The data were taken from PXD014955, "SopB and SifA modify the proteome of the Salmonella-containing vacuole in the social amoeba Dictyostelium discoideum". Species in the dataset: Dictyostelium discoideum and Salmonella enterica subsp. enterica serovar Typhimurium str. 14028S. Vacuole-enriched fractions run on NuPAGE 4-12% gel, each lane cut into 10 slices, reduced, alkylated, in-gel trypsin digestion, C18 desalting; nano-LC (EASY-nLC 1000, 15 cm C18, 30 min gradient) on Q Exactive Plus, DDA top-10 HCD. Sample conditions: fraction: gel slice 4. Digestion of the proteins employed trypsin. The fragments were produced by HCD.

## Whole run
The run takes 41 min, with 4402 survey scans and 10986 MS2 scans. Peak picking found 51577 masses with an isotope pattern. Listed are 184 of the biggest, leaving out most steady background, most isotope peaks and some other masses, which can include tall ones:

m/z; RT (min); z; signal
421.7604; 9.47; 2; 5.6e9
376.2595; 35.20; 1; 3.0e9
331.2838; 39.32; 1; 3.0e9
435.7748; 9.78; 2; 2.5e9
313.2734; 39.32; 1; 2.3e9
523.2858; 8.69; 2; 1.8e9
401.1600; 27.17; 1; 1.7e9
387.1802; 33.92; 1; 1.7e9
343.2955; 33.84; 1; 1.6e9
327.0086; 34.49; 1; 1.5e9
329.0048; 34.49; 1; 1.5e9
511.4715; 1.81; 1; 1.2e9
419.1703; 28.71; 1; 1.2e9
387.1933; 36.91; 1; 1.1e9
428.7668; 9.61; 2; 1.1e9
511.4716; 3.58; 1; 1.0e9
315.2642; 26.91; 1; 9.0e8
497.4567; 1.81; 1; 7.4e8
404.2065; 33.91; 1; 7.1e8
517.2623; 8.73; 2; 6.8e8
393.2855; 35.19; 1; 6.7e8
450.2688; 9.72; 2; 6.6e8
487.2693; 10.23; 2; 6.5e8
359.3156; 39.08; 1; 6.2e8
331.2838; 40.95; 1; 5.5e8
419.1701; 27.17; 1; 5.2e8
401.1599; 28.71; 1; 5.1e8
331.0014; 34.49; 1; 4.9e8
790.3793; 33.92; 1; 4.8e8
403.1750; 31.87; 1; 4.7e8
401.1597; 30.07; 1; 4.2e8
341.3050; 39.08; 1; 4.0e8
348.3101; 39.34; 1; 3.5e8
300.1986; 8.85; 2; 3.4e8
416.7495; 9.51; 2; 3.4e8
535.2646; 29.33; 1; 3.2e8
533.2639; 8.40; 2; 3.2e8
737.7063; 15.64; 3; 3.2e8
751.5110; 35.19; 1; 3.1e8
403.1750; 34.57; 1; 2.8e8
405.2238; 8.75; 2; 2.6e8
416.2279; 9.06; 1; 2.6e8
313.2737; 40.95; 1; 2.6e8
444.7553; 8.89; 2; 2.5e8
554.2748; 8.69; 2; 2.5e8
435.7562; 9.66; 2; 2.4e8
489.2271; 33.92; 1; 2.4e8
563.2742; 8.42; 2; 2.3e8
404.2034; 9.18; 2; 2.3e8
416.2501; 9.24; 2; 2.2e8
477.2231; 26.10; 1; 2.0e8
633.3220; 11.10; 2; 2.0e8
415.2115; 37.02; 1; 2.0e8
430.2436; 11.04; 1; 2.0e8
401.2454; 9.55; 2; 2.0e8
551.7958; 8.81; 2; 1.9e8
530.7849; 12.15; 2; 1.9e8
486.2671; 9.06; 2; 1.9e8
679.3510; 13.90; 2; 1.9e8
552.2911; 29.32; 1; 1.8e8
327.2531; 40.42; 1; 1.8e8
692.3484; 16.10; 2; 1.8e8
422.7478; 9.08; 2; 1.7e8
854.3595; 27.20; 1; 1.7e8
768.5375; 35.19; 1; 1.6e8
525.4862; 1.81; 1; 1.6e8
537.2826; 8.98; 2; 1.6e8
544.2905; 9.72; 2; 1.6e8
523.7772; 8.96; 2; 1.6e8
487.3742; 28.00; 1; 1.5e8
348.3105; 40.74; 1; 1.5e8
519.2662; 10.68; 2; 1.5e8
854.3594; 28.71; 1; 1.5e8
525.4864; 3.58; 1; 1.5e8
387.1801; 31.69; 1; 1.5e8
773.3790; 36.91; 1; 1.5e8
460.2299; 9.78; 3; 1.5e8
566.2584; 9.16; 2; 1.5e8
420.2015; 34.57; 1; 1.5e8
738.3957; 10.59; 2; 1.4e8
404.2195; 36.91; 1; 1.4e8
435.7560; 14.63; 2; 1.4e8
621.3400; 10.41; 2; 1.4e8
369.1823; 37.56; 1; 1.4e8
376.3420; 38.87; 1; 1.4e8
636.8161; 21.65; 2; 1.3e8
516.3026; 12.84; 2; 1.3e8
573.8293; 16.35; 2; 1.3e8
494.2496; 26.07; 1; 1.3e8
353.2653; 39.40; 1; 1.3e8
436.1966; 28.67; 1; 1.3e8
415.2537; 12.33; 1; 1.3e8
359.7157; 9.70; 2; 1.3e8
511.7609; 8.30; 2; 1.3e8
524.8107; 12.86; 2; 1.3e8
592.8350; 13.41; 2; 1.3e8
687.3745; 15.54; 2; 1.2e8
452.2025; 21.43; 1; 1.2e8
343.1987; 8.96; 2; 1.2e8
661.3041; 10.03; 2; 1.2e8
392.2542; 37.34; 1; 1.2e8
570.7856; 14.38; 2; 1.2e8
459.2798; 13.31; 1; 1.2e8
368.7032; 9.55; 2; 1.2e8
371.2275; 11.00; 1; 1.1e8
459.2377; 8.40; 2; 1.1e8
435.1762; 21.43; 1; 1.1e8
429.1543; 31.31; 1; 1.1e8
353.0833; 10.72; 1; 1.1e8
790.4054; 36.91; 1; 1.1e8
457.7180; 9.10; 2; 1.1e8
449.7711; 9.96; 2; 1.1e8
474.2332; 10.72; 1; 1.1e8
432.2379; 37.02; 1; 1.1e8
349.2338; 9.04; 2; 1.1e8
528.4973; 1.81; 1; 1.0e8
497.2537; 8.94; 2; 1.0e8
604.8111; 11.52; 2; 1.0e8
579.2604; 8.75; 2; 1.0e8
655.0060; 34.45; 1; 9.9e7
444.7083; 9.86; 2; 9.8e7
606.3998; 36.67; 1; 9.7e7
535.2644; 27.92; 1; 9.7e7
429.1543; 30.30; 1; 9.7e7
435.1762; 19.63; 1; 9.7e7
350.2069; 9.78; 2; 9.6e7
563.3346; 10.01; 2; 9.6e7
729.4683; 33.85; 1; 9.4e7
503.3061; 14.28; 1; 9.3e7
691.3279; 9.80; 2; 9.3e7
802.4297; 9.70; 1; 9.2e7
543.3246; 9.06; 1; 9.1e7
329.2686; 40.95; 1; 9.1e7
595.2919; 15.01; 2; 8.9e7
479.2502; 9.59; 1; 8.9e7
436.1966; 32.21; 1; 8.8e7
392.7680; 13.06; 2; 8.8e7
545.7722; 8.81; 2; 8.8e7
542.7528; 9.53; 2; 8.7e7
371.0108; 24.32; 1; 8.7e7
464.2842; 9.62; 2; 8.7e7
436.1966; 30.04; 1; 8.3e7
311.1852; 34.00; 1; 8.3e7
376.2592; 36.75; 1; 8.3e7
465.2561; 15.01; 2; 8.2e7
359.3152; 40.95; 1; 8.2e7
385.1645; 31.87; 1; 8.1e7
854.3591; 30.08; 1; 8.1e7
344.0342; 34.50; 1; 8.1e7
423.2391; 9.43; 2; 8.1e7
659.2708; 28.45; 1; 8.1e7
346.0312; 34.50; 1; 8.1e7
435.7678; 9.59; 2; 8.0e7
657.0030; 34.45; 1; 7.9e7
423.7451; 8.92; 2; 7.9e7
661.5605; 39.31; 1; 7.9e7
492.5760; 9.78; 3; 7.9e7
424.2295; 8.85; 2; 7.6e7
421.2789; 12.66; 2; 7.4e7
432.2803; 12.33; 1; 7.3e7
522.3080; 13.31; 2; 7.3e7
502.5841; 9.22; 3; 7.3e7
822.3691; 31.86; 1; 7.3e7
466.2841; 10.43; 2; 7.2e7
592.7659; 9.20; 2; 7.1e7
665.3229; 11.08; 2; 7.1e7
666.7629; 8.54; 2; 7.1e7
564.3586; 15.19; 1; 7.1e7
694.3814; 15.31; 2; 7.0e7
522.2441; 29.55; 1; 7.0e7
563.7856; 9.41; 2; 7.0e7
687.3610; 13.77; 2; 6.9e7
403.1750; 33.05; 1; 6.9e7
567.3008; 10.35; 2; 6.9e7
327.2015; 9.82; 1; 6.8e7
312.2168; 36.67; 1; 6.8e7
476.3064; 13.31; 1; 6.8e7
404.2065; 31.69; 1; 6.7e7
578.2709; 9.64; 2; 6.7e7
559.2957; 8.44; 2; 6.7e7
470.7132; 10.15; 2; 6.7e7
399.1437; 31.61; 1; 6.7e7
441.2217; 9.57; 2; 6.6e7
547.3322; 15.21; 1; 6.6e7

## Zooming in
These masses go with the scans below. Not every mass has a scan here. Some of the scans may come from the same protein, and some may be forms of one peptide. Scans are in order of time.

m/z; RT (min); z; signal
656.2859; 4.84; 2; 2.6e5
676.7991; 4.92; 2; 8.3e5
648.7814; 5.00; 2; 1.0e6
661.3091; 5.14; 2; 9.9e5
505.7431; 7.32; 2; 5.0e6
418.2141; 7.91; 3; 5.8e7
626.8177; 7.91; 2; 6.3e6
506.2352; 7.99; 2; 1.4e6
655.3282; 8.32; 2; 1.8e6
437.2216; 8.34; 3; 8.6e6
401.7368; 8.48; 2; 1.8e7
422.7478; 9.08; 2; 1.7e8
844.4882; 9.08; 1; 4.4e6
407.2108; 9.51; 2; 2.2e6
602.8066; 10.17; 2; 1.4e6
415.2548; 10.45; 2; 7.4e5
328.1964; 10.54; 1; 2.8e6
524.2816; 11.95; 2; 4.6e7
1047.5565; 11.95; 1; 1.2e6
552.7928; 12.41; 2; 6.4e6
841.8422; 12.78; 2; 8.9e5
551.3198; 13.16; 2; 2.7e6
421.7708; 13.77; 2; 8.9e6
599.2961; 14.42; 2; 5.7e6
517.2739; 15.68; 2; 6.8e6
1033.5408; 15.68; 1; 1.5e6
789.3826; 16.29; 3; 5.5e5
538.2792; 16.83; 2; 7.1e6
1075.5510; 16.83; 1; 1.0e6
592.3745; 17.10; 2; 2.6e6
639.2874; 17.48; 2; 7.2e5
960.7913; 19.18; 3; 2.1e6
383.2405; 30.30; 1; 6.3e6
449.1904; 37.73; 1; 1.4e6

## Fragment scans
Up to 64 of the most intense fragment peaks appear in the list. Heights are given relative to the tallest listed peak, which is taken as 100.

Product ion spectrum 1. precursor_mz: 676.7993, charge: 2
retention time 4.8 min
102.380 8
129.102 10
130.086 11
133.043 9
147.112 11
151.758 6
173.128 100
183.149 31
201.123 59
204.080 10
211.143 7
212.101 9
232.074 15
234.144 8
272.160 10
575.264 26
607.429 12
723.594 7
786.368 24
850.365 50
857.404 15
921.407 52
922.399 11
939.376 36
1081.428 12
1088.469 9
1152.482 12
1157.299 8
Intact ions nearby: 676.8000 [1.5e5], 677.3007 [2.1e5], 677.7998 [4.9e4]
Likeliest peptide: SIAC[+57.0215]AGNE[+57.0215]M[+15.9949]QAK (confidence 35%)
Interpreted peaks: a2 at 173.13, b2 at 201.12, y8 at 921.41, y7 at 850.37, y7-CH4SO at 786.37, y8-CH4SO at 857.40, AC[+57.0215] internal at 232.07, y10 at 1152.48, y9 at 1081.43, y1 at 147.11, y1-NH3 at 130.09, b3 at 272.16, AC[+57.0215]-CO internal at 204.08, y1-H2O at 129.10, y10-CH4SO at 1088.47, imm. C(cam) at 133.04

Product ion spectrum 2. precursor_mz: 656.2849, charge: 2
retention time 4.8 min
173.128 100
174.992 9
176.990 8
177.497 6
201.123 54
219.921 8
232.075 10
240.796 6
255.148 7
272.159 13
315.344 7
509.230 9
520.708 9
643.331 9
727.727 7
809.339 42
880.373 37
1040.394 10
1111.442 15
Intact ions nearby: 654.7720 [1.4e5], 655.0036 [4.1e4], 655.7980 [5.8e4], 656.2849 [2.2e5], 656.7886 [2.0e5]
Likeliest peptide: SIAC[+57.0215]AGNEM[+31.9898]QAK (confidence 40%)
Interpreted peaks: a2 at 173.13, b2 at 201.12, y7 at 809.34, y8 at 880.37, y10 at 1111.44, b3 at 272.16, y9 at 1040.39, AC[+57.0215] internal at 232.08, y4 at 509.23, y9++ at 520.71

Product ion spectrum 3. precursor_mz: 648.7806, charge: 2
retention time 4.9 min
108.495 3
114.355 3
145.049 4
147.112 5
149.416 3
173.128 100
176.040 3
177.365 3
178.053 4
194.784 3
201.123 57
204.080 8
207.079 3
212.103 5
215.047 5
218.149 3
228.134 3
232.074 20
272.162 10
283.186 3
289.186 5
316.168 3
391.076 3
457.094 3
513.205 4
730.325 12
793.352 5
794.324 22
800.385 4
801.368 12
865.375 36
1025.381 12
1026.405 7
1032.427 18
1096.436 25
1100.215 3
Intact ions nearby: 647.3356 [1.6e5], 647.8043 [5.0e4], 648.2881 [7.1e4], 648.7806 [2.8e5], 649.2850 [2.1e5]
Likeliest peptide: SIAC[+57.0215]AGNEM[+15.9949]Q[+0.9840]AK (confidence 50%); else SIAC[+57.0215]AGN[+0.9840]EM[+15.9949]QAK (confidence 45%)
The site of the modification is ambiguous.
Interpreted peaks (best match): a2 at 173.13, b2 at 201.12, y8 at 865.38, y10 at 1096.44, y7 at 794.32, AC[+57.0215] internal at 232.07, y8-CH4SO at 801.37, b3 at 272.16, AC[+57.0215]-CO internal at 204.08, y1 at 147.11, y9++ at 513.21, y2 at 218.15

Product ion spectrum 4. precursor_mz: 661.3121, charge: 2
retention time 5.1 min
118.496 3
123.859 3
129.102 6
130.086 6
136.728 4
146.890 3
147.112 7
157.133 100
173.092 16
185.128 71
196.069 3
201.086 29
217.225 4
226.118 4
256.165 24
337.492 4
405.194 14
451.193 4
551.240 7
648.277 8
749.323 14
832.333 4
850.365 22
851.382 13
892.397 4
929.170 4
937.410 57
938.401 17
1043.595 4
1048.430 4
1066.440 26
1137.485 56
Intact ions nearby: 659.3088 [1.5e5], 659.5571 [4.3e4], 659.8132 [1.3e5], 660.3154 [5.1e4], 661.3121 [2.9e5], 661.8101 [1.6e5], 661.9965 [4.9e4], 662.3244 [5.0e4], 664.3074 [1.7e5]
Likeliest peptide: ALAESTTNEEEK (confidence 99%)
Interpreted peaks: a2 at 157.13, b2 at 185.13, y8 at 937.41, y10 at 1137.49, AE internal at 201.09, y9 at 1066.44, b3 at 256.17, y7 at 850.37, AE-CO internal at 173.09, y6 at 749.32, y3 at 405.19, y5 at 648.28, y1 at 147.11, y1-NH3 at 130.09, y1-H2O at 129.10, y9-H2O at 1048.43

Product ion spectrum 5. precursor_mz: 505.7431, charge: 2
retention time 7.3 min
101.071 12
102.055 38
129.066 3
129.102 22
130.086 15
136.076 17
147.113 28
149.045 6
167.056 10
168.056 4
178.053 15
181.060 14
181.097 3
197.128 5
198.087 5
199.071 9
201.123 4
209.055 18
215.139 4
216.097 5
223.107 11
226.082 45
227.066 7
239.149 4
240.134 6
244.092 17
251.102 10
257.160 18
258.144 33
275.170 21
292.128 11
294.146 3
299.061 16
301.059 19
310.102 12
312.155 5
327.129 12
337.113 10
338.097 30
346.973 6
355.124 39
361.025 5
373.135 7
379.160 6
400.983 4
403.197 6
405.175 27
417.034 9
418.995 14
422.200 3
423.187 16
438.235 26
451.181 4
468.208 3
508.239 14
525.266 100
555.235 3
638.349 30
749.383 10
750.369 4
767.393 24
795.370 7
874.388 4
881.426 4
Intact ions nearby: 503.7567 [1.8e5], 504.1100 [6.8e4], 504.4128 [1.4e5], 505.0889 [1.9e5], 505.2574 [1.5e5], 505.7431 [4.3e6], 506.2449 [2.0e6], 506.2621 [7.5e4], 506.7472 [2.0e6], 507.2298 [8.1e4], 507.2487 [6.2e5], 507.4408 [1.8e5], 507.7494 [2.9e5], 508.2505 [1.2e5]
Likeliest peptide: ENELSYQK (confidence 99%)
Interpreted peaks: y4 at 525.27, b2-H2O at 226.08, b3-H2O at 355.12, a1 at 102.06, y2-NH3 at 258.14, y5 at 638.35, y1 at 147.11, y3 at 438.24, y6 at 767.39, y1-H2O at 129.10, y2 at 275.17, y2-H2O at 257.16, imm. Y at 136.08, b2 at 244.09, y1-NH3 at 130.09, y4-NH3 at 508.24, imm. Q at 101.07, YQ internal at 292.13, SY-CO internal at 223.11, SY internal at 251.10, y6-H2O at 749.38, b2-NH3 at 227.07, b3 at 373.14, SYQ internal at 379.16, a2 at 216.10, y7 at 881.43, LS internal at 201.12, y6-NH3 at 750.37, b5-H2O at 555.24, b4-H2O at 468.21

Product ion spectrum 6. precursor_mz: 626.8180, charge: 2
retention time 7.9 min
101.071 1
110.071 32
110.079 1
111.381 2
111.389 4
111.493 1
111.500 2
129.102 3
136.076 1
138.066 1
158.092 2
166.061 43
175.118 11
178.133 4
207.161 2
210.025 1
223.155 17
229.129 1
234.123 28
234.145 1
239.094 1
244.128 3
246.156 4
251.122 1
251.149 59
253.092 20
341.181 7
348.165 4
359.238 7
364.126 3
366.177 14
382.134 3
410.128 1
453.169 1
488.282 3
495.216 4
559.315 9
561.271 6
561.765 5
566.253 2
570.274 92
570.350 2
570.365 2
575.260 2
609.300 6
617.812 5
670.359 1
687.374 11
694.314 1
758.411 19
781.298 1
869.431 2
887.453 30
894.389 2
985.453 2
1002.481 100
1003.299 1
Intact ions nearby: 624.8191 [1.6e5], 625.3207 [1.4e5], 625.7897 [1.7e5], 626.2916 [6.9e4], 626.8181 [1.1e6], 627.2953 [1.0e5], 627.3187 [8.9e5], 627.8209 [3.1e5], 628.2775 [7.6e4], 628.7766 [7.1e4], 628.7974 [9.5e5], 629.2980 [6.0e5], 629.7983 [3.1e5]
Likeliest peptide: IHDEAQAELAR (confidence 99%)
Interpreted peaks: y9 at 1002.48, y10++ at 570.27, b2 at 251.15, imm. H at 110.07, y8 at 887.45, HD internal at 253.09, y7 at 758.41, a2 at 223.16, b3 at 366.18, y6 at 687.37, y1 at 175.12, y5 at 559.32, y3 at 359.24, y10-H2O++ at 561.27, p-H2O++ at 617.81, y10-NH3++ at 561.77, b4 at 495.22, y2 at 246.16, b3-H2O at 348.17, HDE internal at 382.13, HDE-H2O internal at 364.13, y4 at 488.28, y8-H2O at 869.43, y9-NH3 at 985.45, b5 at 566.25, b8 at 894.39, y1-NH3 at 158.09, y6-NH3 at 670.36, b6 at 694.31, imm. Q at 101.07, y2-NH3 at 229.13, HDEA internal at 453.17

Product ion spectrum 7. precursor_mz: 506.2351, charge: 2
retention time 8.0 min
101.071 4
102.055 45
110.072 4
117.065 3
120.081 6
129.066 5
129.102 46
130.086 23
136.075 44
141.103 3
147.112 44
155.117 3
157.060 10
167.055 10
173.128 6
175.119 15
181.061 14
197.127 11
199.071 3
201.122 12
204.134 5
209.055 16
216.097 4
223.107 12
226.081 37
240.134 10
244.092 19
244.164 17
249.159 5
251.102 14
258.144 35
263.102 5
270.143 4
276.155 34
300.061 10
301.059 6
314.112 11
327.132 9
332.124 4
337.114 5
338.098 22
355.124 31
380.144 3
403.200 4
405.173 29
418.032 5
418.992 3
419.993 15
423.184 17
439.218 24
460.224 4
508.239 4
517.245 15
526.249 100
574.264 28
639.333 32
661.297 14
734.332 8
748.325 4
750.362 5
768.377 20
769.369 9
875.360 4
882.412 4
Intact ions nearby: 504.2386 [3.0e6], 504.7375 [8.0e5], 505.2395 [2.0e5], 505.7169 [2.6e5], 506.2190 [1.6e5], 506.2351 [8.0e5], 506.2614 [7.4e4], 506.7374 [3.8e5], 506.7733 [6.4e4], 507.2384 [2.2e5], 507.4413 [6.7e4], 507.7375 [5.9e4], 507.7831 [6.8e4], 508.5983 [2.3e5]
Compared with scan 5, the neutral mass is about 0.98 Da heavier. The peaks in common include scan 5's b2 and y1. Shifted by that mass: that scan's y2 to 276.16, y3 to 439.22, y4 to 526.25, y5 to 639.33, y6 to 768.38.
Likeliest peptide: ENELSYQ[+0.9840]K (confidence 99%)
Interpreted peaks: y4 at 526.25, y1-H2O at 129.10, a1 at 102.06, y1 at 147.11, imm. Y at 136.08, b2-H2O at 226.08, y2-H2O at 258.14, y2 at 276.16, y5 at 639.33, b3-H2O at 355.12, y3 at 439.22, y1-NH3 at 130.09, y6 at 768.38, b2 at 244.09, SY internal at 251.10, SY-CO internal at 223.11, LS internal at 201.12, LS-CO internal at 173.13, y6-H2O at 750.36, y7 at 882.41, y4-H2O at 508.24, a2 at 216.10, SYQ[+0.9840] internal at 380.14

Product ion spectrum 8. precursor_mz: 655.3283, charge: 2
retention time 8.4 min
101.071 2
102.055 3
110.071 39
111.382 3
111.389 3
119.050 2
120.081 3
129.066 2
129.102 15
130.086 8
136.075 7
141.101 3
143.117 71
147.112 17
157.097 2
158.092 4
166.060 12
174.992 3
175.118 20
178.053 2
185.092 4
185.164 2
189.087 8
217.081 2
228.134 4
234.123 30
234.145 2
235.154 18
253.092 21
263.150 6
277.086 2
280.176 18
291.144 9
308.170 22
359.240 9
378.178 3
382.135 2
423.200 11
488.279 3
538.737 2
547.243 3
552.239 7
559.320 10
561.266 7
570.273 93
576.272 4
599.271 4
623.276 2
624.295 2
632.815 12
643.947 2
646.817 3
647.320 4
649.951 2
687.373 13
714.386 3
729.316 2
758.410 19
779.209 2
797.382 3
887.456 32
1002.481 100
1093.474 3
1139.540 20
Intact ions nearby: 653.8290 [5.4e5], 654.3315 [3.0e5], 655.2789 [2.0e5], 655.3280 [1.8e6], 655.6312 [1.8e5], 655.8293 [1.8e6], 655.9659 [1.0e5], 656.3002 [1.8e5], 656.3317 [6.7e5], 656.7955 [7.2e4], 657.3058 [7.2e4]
Against scan 6, this peptide measures about 57.02 Da heavier. The peaks in common include that scan's y3, y4, y5, y6, y7, y8, y9 and y10++. Shifted by that mass: that scan's b2 to 308.17, b3 to 423.20, b4 to 552.24, b5 to 623.28.
Likeliest peptide: [+57.0215]-IHDEAQAELAR (confidence 85%)
Interpreted peaks: y9 at 1002.48, y10++ at 570.27, a1 at 143.12, imm. H at 110.07, y8 at 887.46, b2 at 308.17, HD internal at 253.09, y1 at 175.12, y10 at 1139.54, y7 at 758.41, a2 at 280.18, y6 at 687.37, b3 at 423.20, y5 at 559.32, y3 at 359.24, y10-H2O++ at 561.27, b4 at 552.24, y1-NH3 at 158.09, p-NH3++ 13C at 647.32, p-NH3++ at 646.82, y4 at 488.28, imm. E at 102.06, imm. Q at 101.07, b5 at 623.28, HDE internal at 382.14

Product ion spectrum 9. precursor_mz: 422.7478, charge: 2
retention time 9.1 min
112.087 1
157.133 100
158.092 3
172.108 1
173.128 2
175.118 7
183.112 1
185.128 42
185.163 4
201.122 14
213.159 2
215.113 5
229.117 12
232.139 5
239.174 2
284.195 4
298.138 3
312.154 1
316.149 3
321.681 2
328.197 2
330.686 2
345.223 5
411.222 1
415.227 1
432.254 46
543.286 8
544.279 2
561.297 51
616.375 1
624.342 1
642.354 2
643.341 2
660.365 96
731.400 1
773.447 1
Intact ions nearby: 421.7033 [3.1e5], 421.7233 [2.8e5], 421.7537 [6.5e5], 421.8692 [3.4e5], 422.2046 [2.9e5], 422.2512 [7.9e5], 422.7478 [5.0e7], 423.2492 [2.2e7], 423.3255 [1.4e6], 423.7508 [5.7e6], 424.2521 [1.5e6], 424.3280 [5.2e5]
Likeliest peptide: AIVESIGR (confidence 99%)
Interpreted peaks: a2 at 157.13, y6 at 660.37, y5 at 561.30, y4 at 432.25, b2 at 185.13, SI internal at 201.12, VE internal at 229.12, y5-H2O at 543.29, y1 at 175.12, y2-NH3 at 215.11, y2 at 232.14, y3 at 345.22, IV-CO internal at 185.16, b3 at 284.20, VES internal at 316.15, y1-NH3 at 158.09, VES-H2O internal at 298.14, y3-NH3 at 328.20, SI-CO internal at 173.13, y6-H2O at 642.35, y6-H2O++ at 321.68, IV internal at 213.16, y6-NH3 at 643.34, y6++ at 330.69, y4-NH3 at 415.23, SI-H2O internal at 183.11, y7 at 773.45, imm. R-NH3 at 112.09

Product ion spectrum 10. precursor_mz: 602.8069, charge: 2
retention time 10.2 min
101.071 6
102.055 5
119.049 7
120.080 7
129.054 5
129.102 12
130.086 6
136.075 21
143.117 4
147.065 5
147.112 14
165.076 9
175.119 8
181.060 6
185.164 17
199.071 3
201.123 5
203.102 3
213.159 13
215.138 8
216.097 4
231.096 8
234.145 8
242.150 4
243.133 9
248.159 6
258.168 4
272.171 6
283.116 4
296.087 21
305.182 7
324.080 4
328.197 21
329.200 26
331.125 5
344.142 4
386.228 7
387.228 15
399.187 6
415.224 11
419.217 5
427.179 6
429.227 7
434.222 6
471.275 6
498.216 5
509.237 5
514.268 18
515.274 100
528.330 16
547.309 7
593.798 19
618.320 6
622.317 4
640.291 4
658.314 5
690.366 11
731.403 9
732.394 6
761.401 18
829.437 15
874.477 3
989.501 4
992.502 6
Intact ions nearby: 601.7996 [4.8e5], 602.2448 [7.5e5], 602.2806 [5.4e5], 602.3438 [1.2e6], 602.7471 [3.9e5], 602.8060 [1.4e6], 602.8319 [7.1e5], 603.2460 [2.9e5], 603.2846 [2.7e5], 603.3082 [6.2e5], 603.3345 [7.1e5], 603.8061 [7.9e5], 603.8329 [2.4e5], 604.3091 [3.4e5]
Likeliest peptide: QSDLAE[+14.0157]IEASK (confidence 90%)
Interpreted peaks: p-H2O++ at 593.80, y7 at 761.40, y1 at 147.11, y1-H2O at 129.10, y6 at 690.37, y2 at 234.15, y8-NH3++ at 429.23, y5 at 547.31, y3 at 305.18, y4 at 434.22, a1 at 101.07, y1-NH3 at 130.09, b4-NH3 at 427.18, imm. E at 102.06, b3 at 331.13, b5-NH3 at 498.22, y9 at 989.50, b2 at 216.10, b6-H2O at 640.29, b2-NH3 at 199.07, y8 at 874.48

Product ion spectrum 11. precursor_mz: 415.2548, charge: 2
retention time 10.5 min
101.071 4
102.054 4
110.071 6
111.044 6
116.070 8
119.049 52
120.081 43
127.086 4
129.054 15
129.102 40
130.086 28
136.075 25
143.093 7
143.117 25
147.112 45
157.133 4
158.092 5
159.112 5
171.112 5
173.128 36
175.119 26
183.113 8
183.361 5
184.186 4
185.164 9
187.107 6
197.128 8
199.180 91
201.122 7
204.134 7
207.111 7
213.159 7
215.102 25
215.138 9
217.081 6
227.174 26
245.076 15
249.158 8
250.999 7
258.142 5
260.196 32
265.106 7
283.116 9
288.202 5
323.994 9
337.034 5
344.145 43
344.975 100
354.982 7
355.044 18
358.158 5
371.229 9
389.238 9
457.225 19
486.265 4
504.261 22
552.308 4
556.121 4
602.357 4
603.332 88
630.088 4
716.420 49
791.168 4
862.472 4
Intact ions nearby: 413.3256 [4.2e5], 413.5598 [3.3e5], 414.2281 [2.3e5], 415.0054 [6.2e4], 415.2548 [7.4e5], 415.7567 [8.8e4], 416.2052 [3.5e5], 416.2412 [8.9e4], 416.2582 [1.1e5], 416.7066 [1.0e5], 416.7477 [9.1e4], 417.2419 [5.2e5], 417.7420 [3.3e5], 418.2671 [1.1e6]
Likeliest peptide: ILVDEIK (confidence 99%)
Interpreted peaks: a2 at 199.18, y5 at 603.33, y6 at 716.42, y1 at 147.11, VDE internal at 344.15, y1-H2O at 129.10, y2 at 260.20, y1-NH3 at 130.09, b2 at 227.17, y4 at 504.26, LVDE internal at 457.23, y3-H2O at 371.23, y3 at 389.24, DEI internal at 358.16, imm. E at 102.05

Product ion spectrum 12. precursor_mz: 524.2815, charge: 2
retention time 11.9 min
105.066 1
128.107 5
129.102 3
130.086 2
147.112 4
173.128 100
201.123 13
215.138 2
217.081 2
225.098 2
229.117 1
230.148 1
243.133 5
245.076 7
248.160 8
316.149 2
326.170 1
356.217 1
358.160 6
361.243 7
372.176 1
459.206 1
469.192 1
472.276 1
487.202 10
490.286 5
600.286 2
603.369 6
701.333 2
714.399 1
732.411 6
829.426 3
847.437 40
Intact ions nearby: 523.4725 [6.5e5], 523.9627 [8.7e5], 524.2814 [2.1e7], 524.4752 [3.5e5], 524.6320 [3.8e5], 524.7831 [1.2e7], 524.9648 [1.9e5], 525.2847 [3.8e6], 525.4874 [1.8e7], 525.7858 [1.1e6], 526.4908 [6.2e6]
Likeliest peptide: SIDELELTK (confidence 99%)
Interpreted peaks: a2 at 173.13, y7 at 847.44, b2 at 201.12, DELE internal at 487.20, y2 at 248.16, y3 at 361.24, DE internal at 245.08, y5 at 603.37, IDE internal at 358.16, y6 at 732.41, y4 at 490.29, EL internal at 243.13, y1 at 147.11, y7-H2O at 829.43, y1-H2O at 129.10, b3 at 316.15, y1-NH3 at 130.09, LT internal at 215.14, DE-CO internal at 217.08, y4-H2O at 472.28, y2-H2O at 230.15, LEL internal at 356.22, y6-H2O at 714.40, ID internal at 229.12, ELE internal at 372.18

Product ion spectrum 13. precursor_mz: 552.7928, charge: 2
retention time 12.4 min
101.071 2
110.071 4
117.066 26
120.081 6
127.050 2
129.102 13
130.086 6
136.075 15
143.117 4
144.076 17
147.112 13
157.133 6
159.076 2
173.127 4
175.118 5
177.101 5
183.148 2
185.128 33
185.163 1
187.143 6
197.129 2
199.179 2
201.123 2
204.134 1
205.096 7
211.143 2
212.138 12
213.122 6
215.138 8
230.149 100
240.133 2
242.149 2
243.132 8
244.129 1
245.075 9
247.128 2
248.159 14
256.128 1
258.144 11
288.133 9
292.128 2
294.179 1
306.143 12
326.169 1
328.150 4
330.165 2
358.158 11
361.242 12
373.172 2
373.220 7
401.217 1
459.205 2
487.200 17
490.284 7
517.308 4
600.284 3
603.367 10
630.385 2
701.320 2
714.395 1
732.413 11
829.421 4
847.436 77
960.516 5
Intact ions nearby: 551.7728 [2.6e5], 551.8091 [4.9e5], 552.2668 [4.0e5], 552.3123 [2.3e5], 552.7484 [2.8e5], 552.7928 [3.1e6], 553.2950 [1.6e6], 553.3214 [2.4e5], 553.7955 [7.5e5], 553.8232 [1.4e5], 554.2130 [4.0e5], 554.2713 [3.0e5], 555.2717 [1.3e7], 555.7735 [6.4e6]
Compared with scan 12, the neutral mass is about 57.02 Da heavier. Shared peaks include scan 12's y1, y2, y3, y4, y5, y6 and y7. Moved by the same mass: scan 12's b2 to 258.14, b3 to 373.17.
Likeliest peptide: [+57.0215]-SIDELELTK (confidence 80%)
Interpreted peaks: a2 at 230.15, y7 at 847.44, a1 at 117.07, DELE internal at 487.20, y2 at 248.16, y1 at 147.11, y1-H2O at 129.10, y3 at 361.24, b2 at 258.14, y6 at 732.41, IDE internal at 358.16, y5 at 603.37, DE internal at 245.08, LT internal at 215.14, EL internal at 243.13, y4 at 490.28, LT-CO internal at 187.14, y1-NH3 at 130.09, y8 at 960.52, y7-H2O at 829.42, b3 at 373.17, b2-H2O at 240.13, LT-H2O internal at 197.13, y6-H2O at 714.40

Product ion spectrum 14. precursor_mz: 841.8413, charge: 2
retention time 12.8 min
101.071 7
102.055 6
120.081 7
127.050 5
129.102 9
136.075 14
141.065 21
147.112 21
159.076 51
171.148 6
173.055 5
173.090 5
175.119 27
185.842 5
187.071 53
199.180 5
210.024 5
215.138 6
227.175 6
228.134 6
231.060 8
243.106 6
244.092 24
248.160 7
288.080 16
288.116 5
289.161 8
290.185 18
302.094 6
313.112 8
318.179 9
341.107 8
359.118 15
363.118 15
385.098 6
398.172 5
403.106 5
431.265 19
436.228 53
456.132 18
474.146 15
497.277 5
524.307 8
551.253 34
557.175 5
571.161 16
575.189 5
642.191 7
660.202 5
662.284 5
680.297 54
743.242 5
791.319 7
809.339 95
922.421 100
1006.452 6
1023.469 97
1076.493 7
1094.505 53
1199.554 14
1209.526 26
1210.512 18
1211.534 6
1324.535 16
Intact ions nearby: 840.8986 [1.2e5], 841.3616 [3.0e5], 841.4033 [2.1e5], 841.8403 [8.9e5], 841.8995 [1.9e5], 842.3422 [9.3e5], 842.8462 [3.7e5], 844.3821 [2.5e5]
Likeliest peptide: GEGDDDATLEEDFNR (confidence 99%)
Interpreted peaks: y7 at 922.42, y8 at 1023.47, y6 at 809.34, y5 at 680.30, b2 at 187.07, y9 at 1094.51, y3 at 436.23, a2 at 159.08, y4 at 551.25, y1 at 175.12, y10 at 1209.53, b3 at 244.09, b5-H2O at 456.13, b6-H2O at 571.16, GDD internal at 288.08, b4 at 359.12, b5 at 474.15, b4-H2O at 341.11, y2 at 289.16, DD internal at 231.06, imm. F at 120.08, y9-H2O at 1076.49, b7-H2O at 642.19, y8-NH3 at 1006.45, EGD internal at 302.09, imm. E at 102.06, TL internal at 215.14, DAT internal at 288.12, GDDD internal at 403.11, b7 at 660.20, y5-H2O at 662.28, b8-H2O at 743.24, GD internal at 173.06, AT internal at 173.09

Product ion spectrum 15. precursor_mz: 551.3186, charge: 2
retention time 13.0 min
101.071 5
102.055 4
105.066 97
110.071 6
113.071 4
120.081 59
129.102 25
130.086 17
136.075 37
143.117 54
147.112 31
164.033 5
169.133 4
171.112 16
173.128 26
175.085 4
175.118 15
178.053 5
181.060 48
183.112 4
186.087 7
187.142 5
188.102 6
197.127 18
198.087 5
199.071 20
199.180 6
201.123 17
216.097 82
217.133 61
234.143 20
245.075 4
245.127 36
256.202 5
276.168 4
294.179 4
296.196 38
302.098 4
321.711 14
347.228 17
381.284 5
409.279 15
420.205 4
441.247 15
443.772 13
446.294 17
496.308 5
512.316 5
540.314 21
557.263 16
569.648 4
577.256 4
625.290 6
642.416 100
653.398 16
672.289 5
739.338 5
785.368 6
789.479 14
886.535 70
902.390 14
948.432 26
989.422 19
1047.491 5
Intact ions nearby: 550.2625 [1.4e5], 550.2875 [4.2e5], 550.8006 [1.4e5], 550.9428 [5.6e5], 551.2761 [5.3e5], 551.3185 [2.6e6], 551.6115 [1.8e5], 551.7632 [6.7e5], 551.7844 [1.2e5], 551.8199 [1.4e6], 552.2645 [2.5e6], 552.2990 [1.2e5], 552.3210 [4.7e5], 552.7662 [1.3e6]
Likeliest peptide: SQPFPVVISK (confidence 99%)
Interpreted peaks: y6 at 642.42, b2 at 216.10, y8 at 886.54, PF-CO internal at 217.13, imm. F at 120.08, PVV internal at 296.20, PF internal at 245.13, y1 at 147.11, IS-CO internal at 173.13, y1-H2O at 129.10, PFPVV internal at 540.31, y2 at 234.14, b2-NH3 at 199.07, PV internal at 197.13, y4 at 446.29, y3 at 347.23, IS internal at 201.12, y1-NH3 at 130.09, b5 at 557.26, PFPVVI internal at 653.40, PVVI internal at 409.28, PFPV internal at 441.25, y7 at 789.48, y6++ at 321.71, y8++ at 443.77, a2 at 188.10, PVVIS internal at 496.31, imm. Q at 101.07, b2-H2O at 198.09, IS-H2O internal at 183.11, PV-CO internal at 169.13

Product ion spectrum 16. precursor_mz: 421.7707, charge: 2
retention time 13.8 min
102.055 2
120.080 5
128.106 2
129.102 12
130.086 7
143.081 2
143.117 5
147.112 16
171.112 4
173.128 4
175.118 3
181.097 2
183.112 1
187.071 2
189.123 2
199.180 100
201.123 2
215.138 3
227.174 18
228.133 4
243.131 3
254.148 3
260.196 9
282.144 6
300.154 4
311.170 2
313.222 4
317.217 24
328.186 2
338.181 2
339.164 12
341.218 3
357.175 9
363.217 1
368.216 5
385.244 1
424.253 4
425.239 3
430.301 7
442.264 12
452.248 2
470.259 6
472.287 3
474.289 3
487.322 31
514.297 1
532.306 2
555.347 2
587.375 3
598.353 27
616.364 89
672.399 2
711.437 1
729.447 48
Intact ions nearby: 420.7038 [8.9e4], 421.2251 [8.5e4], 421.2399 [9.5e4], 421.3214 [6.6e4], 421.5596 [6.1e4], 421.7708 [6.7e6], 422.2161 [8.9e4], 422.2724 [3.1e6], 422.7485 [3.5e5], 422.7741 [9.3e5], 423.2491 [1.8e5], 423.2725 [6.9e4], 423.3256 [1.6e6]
Likeliest peptide: LLQ[+0.9840]GLGLK (confidence 99%)
Interpreted peaks: a2 at 199.18, y6 at 616.36, y7 at 729.45, y5 at 487.32, y3 at 317.22, b2 at 227.17, y1 at 147.11, y1-H2O at 129.10, Q[+0.9840]GLG internal at 357.18, y2 at 260.20, y4 at 430.30, y1-NH3 at 130.09, GL-CO internal at 143.12, GLG internal at 228.13, LQ[+0.9840]G internal at 300.15, GL internal at 171.11, LQ[+0.9840]-CO internal at 215.14, GLGL internal at 341.22, LQ[+0.9840] internal at 243.13, Q[+0.9840]G internal at 187.07

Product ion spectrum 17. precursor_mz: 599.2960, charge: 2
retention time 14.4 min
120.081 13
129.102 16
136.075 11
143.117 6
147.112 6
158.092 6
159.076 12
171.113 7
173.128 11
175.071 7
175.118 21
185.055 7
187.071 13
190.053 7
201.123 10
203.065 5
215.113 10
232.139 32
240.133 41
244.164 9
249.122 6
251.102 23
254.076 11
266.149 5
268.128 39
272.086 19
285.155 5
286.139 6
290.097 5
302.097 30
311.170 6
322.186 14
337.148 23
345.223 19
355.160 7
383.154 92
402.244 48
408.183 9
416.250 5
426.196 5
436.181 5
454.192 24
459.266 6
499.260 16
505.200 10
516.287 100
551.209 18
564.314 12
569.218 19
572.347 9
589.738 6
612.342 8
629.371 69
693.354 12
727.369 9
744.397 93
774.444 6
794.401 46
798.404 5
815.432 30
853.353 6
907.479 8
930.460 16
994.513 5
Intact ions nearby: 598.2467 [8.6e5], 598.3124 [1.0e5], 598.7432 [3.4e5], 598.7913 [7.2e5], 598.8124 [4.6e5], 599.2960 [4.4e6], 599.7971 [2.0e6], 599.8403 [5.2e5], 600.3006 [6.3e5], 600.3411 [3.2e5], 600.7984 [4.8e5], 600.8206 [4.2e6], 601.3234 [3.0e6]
Likeliest peptide: DSSITEIEFR isolated at M+1 (confidence 99%)
Interpreted peaks: y6 at 794.40, y1 at 175.12, b3-H2O at 272.09, y2 at 322.19, imm. F at 120.08, y4 at 564.31, y5 at 693.35, y7 at 907.48, a2 at 175.07, b2-H2O at 185.06, y1-NH3 at 158.09, y8 at 994.51, b3 at 290.10, b2 at 203.07

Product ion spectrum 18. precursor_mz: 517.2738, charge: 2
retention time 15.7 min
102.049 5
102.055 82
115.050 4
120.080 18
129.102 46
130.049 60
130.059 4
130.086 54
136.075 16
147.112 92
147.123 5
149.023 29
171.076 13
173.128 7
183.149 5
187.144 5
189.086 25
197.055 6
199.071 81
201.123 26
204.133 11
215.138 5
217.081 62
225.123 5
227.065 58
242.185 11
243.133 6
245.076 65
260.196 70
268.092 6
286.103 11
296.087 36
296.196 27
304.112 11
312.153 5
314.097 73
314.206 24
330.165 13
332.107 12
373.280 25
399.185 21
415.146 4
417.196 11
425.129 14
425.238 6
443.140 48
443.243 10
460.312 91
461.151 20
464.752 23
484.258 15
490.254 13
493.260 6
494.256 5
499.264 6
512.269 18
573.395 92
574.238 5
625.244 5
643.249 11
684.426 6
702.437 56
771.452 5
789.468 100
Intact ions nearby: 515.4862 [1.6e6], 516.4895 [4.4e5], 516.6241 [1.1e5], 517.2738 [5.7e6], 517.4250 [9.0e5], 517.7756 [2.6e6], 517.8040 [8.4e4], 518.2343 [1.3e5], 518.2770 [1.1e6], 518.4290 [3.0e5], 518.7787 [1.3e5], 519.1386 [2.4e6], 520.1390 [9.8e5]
Likeliest peptide: [+27.9949]-SESEISLLK (confidence 90%)
Interpreted peaks: y7 at 789.47, y1 at 147.11, y5 at 573.40, y4 at 460.31, imm. E at 102.06, b3-H2O at 314.10, y2 at 260.20, b2 at 245.08, a2 at 217.08, b2-H2O at 227.07, y6 at 702.44, y1-NH3 at 130.09, b4-H2O at 443.14, y1-H2O at 129.10, ISL-H2O internal at 296.20, IS internal at 201.12, y3 at 373.28, ISL internal at 314.21, b4 at 461.15, SEI internal at 330.17, b3 at 332.11, SEIS internal at 417.20, y2-H2O at 242.19, b6-H2O at 643.25, a3 at 304.11, IS-CO internal at 173.13, y6-H2O at 684.43, EI internal at 243.13, EI-H2O internal at 225.12, y7-H2O at 771.45, EI-CO internal at 215.14, SEI-H2O internal at 312.15, b5 at 574.24

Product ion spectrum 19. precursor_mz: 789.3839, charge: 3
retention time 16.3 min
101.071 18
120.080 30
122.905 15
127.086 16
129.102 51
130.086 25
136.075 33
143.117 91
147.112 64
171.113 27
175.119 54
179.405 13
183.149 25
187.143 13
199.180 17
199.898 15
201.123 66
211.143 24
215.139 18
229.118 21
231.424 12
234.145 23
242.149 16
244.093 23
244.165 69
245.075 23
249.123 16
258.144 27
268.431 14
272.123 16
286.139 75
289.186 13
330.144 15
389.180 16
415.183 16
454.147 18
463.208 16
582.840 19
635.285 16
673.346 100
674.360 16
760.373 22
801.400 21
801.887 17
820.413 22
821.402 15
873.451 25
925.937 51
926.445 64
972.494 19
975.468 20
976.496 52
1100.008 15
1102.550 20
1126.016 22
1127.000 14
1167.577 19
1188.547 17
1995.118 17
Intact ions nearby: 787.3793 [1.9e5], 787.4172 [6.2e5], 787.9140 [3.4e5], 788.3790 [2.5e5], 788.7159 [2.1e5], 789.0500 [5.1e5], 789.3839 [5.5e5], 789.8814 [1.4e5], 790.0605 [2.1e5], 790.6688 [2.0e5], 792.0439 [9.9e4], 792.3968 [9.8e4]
Likeliest peptide: LGDEVSYTTGDHLGVFPINDSK isolated at M+2 (confidence 99%)
Interpreted peaks: y6 at 673.35, a2 at 143.12, b3 at 286.14, EV-CO internal at 201.12, y17++ 13C at 926.45, y1 at 147.11, y9 at 976.50, y1-H2O at 129.10, y17++ at 925.94, imm. Y at 136.08, imm. F at 120.08, a3 at 258.14, b2 at 171.11, y1-NH3 at 130.09, PI-CO internal at 183.15, PI internal at 211.14, y2 at 234.15, DE internal at 245.08, y7 at 820.41, y21++ at 1126.02, EV internal at 229.12, y18++ at 975.47, b4 at 415.18, y4 at 463.21

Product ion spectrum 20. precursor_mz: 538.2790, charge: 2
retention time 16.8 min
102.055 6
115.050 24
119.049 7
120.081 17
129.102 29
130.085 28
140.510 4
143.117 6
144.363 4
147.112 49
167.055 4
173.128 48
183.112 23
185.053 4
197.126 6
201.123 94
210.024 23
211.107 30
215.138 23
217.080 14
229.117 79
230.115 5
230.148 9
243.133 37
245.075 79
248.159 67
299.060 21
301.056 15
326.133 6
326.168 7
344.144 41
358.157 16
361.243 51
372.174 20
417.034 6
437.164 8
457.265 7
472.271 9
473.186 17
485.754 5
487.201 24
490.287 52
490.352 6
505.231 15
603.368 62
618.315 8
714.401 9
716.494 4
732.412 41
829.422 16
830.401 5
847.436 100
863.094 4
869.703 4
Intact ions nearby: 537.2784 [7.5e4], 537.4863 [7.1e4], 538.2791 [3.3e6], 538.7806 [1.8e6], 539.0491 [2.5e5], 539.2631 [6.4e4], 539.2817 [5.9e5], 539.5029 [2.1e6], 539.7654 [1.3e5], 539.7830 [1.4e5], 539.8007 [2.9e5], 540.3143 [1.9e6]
Relative to scan 12, this peptide measures about 27.99 Da heavier. Shared peaks include scan 12's y1, y2, y3, y4, y5, y6 and y7. Shifted by that mass: scan 12's b2 to 229.12, b3 to 344.14.
Likeliest peptide: [+27.9949]-SIDELELTK (confidence 85%)
Interpreted peaks: y7 at 847.44, a2 at 201.12, b2 at 229.12, DE internal at 245.08, y2 at 248.16, y5 at 603.37, y4 at 490.29, y3 at 361.24, y1 at 147.11, b3 at 344.14, y6 at 732.41, EL internal at 243.13, b2-H2O at 211.11, y1-H2O at 129.10, y1-NH3 at 130.09, DELE internal at 487.20, LT internal at 215.14, ELE internal at 372.17, b4 at 473.19, IDE internal at 358.16, y7-H2O at 829.42, DE-CO internal at 217.08, y4-H2O at 472.27, y6-H2O at 714.40, y2-H2O at 230.15, LELT internal at 457.27, LT-H2O internal at 197.13, b3-H2O at 326.13, imm. E at 102.06

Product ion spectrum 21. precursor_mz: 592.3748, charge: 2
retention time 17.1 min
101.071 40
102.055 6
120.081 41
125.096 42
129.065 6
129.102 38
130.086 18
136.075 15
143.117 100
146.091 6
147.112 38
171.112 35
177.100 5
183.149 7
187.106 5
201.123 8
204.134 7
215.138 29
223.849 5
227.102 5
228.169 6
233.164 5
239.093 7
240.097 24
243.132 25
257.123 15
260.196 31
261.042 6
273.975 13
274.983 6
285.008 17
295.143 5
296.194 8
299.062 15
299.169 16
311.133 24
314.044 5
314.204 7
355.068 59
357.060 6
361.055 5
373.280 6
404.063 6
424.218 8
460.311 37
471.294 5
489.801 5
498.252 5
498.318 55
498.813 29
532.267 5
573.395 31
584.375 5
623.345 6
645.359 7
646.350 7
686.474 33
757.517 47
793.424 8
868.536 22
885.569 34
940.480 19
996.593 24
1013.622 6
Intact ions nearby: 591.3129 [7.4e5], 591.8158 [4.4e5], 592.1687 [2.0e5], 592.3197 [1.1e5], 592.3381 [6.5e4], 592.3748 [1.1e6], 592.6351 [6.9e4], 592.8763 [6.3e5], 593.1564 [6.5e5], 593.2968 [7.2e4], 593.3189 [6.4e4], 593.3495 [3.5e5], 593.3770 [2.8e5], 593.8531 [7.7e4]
Likeliest peptide: AVQQALLSIIK (confidence 99%)
Interpreted peaks: a2 at 143.12, y9-H2O++ at 498.32, y7 at 757.52, imm. Q at 101.07, y1-H2O at 129.10, y1 at 147.11, y4 at 460.31, b2 at 171.11, y8 at 885.57, y6 at 686.47, y5 at 573.40, y2 at 260.20, y9-NH3++ at 498.81, y9-NH3 at 996.59, y8-NH3 at 868.54, y1-NH3 at 130.09, b3 at 299.17, QQ internal at 257.12, LLS-H2O internal at 296.19, LS internal at 201.12, LLS internal at 314.20, y9 at 1013.62, y3 at 373.28

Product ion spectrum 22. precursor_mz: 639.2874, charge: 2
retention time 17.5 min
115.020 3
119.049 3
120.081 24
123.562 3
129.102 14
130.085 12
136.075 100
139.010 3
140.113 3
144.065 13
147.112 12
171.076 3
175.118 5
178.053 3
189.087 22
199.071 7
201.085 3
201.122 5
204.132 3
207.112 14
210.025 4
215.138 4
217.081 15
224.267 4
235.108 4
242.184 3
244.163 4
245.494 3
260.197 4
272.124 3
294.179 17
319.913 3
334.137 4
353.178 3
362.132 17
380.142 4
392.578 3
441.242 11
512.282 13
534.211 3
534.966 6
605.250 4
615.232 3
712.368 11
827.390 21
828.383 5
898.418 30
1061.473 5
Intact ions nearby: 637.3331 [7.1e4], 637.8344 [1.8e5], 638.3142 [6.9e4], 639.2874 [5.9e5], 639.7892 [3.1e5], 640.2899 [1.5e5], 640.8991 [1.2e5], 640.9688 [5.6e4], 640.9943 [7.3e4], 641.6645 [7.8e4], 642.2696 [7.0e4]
Likeliest peptide: DTYADAEAFFK (confidence 99%)
Interpreted peaks: imm. Y at 136.08, y8 at 898.42, imm. F at 120.08, a2 at 189.09, y7 at 827.39, b3-H2O at 362.13, y2 at 294.18, b2 at 217.08, y1-H2O at 129.10, YA-CO internal at 207.11, y4 at 512.28, y1 at 147.11, y1-NH3 at 130.09, y6 at 712.37, y3 at 441.24, b2-H2O at 199.07, y9 at 1061.47, YA internal at 235.11, b3 at 380.14, AE internal at 201.09, AEA internal at 272.12

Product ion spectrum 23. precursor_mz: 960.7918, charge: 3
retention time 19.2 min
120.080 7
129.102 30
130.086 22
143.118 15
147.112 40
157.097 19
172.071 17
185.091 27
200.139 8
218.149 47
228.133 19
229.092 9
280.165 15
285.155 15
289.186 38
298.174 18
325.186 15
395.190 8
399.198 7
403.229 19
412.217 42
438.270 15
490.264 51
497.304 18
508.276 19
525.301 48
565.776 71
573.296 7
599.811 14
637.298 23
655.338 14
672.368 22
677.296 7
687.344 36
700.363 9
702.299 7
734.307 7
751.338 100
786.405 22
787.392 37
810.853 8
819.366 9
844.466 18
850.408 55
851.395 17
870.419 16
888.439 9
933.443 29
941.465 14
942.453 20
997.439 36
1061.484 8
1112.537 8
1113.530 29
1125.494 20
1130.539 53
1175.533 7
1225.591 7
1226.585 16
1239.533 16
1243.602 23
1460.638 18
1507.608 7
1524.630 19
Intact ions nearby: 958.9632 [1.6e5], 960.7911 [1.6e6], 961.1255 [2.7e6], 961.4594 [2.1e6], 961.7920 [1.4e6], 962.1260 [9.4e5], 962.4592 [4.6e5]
Likeliest peptide: SPLNLFDTANGIIGNNNQM[+15.9949]VNM[+15.9949]SNAAK (confidence 99%)
Interpreted peaks: y7 at 751.34, y8 at 850.41, b11 at 1130.54, y5 at 490.26, b5 at 525.30, y2 at 218.15, b4 at 412.22, y1 at 147.11, y3 at 289.19, b7 at 787.39, y9 at 997.44, y1-H2O at 129.10, y9-CH4SO at 933.44, b11-NH3 at 1113.53, b2 at 185.09, y6 at 637.30, y1-NH3 at 130.09, b6 at 672.37, y8-CH4SO at 786.41, b9-NH3 at 942.45, y10 at 1125.49, y14 at 1524.63, y4 at 403.23, b5-NH3 at 508.28, a2 at 157.10, LN internal at 228.13, a5 at 497.30, b3 at 298.17, NG internal at 172.07, b12-NH3 at 1226.59, y11 at 1239.53, b8-H2O at 870.42, b3-H2O at 280.17, PLN internal at 325.19, PLNL internal at 438.27, NGI internal at 285.16, b6-NH3 at 655.34, b9-H2O at 941.47, NN internal at 229.09, y15++ at 819.37, b8 at 888.44, PLNLFD internal at 700.36, b11-H2O at 1112.54, b4-NH3 at 395.19, y15-NH3++ at 810.85, y2-H2O at 200.14, y14-NH3 at 1507.61, IGNN internal at 399.20, y6-CH4SO at 573.30, y13++ at 734.31, imm. F at 120.08, y12++ at 677.30

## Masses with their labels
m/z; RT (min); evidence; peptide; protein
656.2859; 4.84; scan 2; SIAC[+57.0215]AGNEM[+31.9898]QAK (only a guess); mvpA, if the peptide is right
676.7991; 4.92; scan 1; SIAC[+57.0215]AGNE[+57.0215]M[+15.9949]QAK (only a guess); mvpA, if the peptide is right
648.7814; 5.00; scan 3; SIAC[+57.0215]AGNEM[+15.9949]Q[+0.9840]AK (site uncertain); mvpA
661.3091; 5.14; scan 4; ALAESTTNEEEK; redB
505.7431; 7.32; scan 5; ENELSYQK; mvpA
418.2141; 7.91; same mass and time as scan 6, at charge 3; IHDEAQAELAR; mvpA
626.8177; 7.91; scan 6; IHDEAQAELAR; mvpA
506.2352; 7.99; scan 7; ENELSYQ[+0.9840]K; mvpA
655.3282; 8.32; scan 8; [+57.0215]-IHDEAQAELAR; mvpA
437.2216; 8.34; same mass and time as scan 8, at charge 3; [+57.0215]-IHDEAQAELAR; mvpA
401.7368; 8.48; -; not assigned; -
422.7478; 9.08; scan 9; AIVESIGR; mvpA
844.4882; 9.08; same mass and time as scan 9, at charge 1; AIVESIGR; mvpA
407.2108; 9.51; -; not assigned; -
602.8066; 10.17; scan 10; QSDLAE[+14.0157]IEASK; mvpA
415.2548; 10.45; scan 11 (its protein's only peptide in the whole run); ILVDEIK; Pleckstrin domain-containing protein (Q86KG9) (rests on one peptide)
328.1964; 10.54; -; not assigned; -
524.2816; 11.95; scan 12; SIDELELTK; mvpA
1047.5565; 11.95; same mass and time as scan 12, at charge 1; SIDELELTK; mvpA
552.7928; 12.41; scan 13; [+57.0215]-SIDELELTK (uncertain); mvpA, if the peptide is right
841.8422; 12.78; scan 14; GEGDDDATLEEDFNR; redB
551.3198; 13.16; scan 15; SQPFPVVISK; dstA
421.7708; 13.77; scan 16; LLQ[+0.9840]GLGLK; mvpA
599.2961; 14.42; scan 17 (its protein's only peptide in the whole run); DSSITEIEFR isolated at M+1; DDB_G0287407 (rests on one peptide)
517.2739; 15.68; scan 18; [+27.9949]-SESEISLLK; mvpA
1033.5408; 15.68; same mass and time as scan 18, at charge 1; [+27.9949]-SESEISLLK; mvpA
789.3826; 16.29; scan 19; LGDEVSYTTGDHLGVFPINDSK isolated at M+2; redB
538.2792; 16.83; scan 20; [+27.9949]-SIDELELTK; mvpA
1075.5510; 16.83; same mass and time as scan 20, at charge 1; [+27.9949]-SIDELELTK; mvpA
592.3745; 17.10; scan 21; AVQQALLSIIK; redB
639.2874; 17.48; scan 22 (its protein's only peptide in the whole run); DTYADAEAFFK; DDB_G0287407 (rests on one peptide)
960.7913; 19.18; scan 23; SPLNLFDTANGIIGNNNQM[+15.9949]VNM[+15.9949]SNAAK; mvpA
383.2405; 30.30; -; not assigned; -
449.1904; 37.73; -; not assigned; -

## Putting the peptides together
- Scans 3, 5, 6, 7, 8, 9, 10, 12, 16, 18, 20 and 23: 9 peptides of Major vault protein alpha (mvpA, P34118). These scans cover residues 667-677, 729-737, 741-768, 771-778, 783-802 and 811-837 of its 843 residues. Scans 1, 2 and 13 may belong here too.
- Scans 4, 14, 19 and 21: 4 peptides of NADPH--cytochrome P450 reductase (redB, Q55CT1). These scans cover residues 195-209, 306-327, 386-397 and 628-638 of its 667 residues.
- Scans 17 and 22: 2 peptides of TPR repeat-containing protein DDB_G0287407 (DDB_G0287407, Q54KD0). These scans cover residues 482-491 and 1292-1302 of its 1663 residues.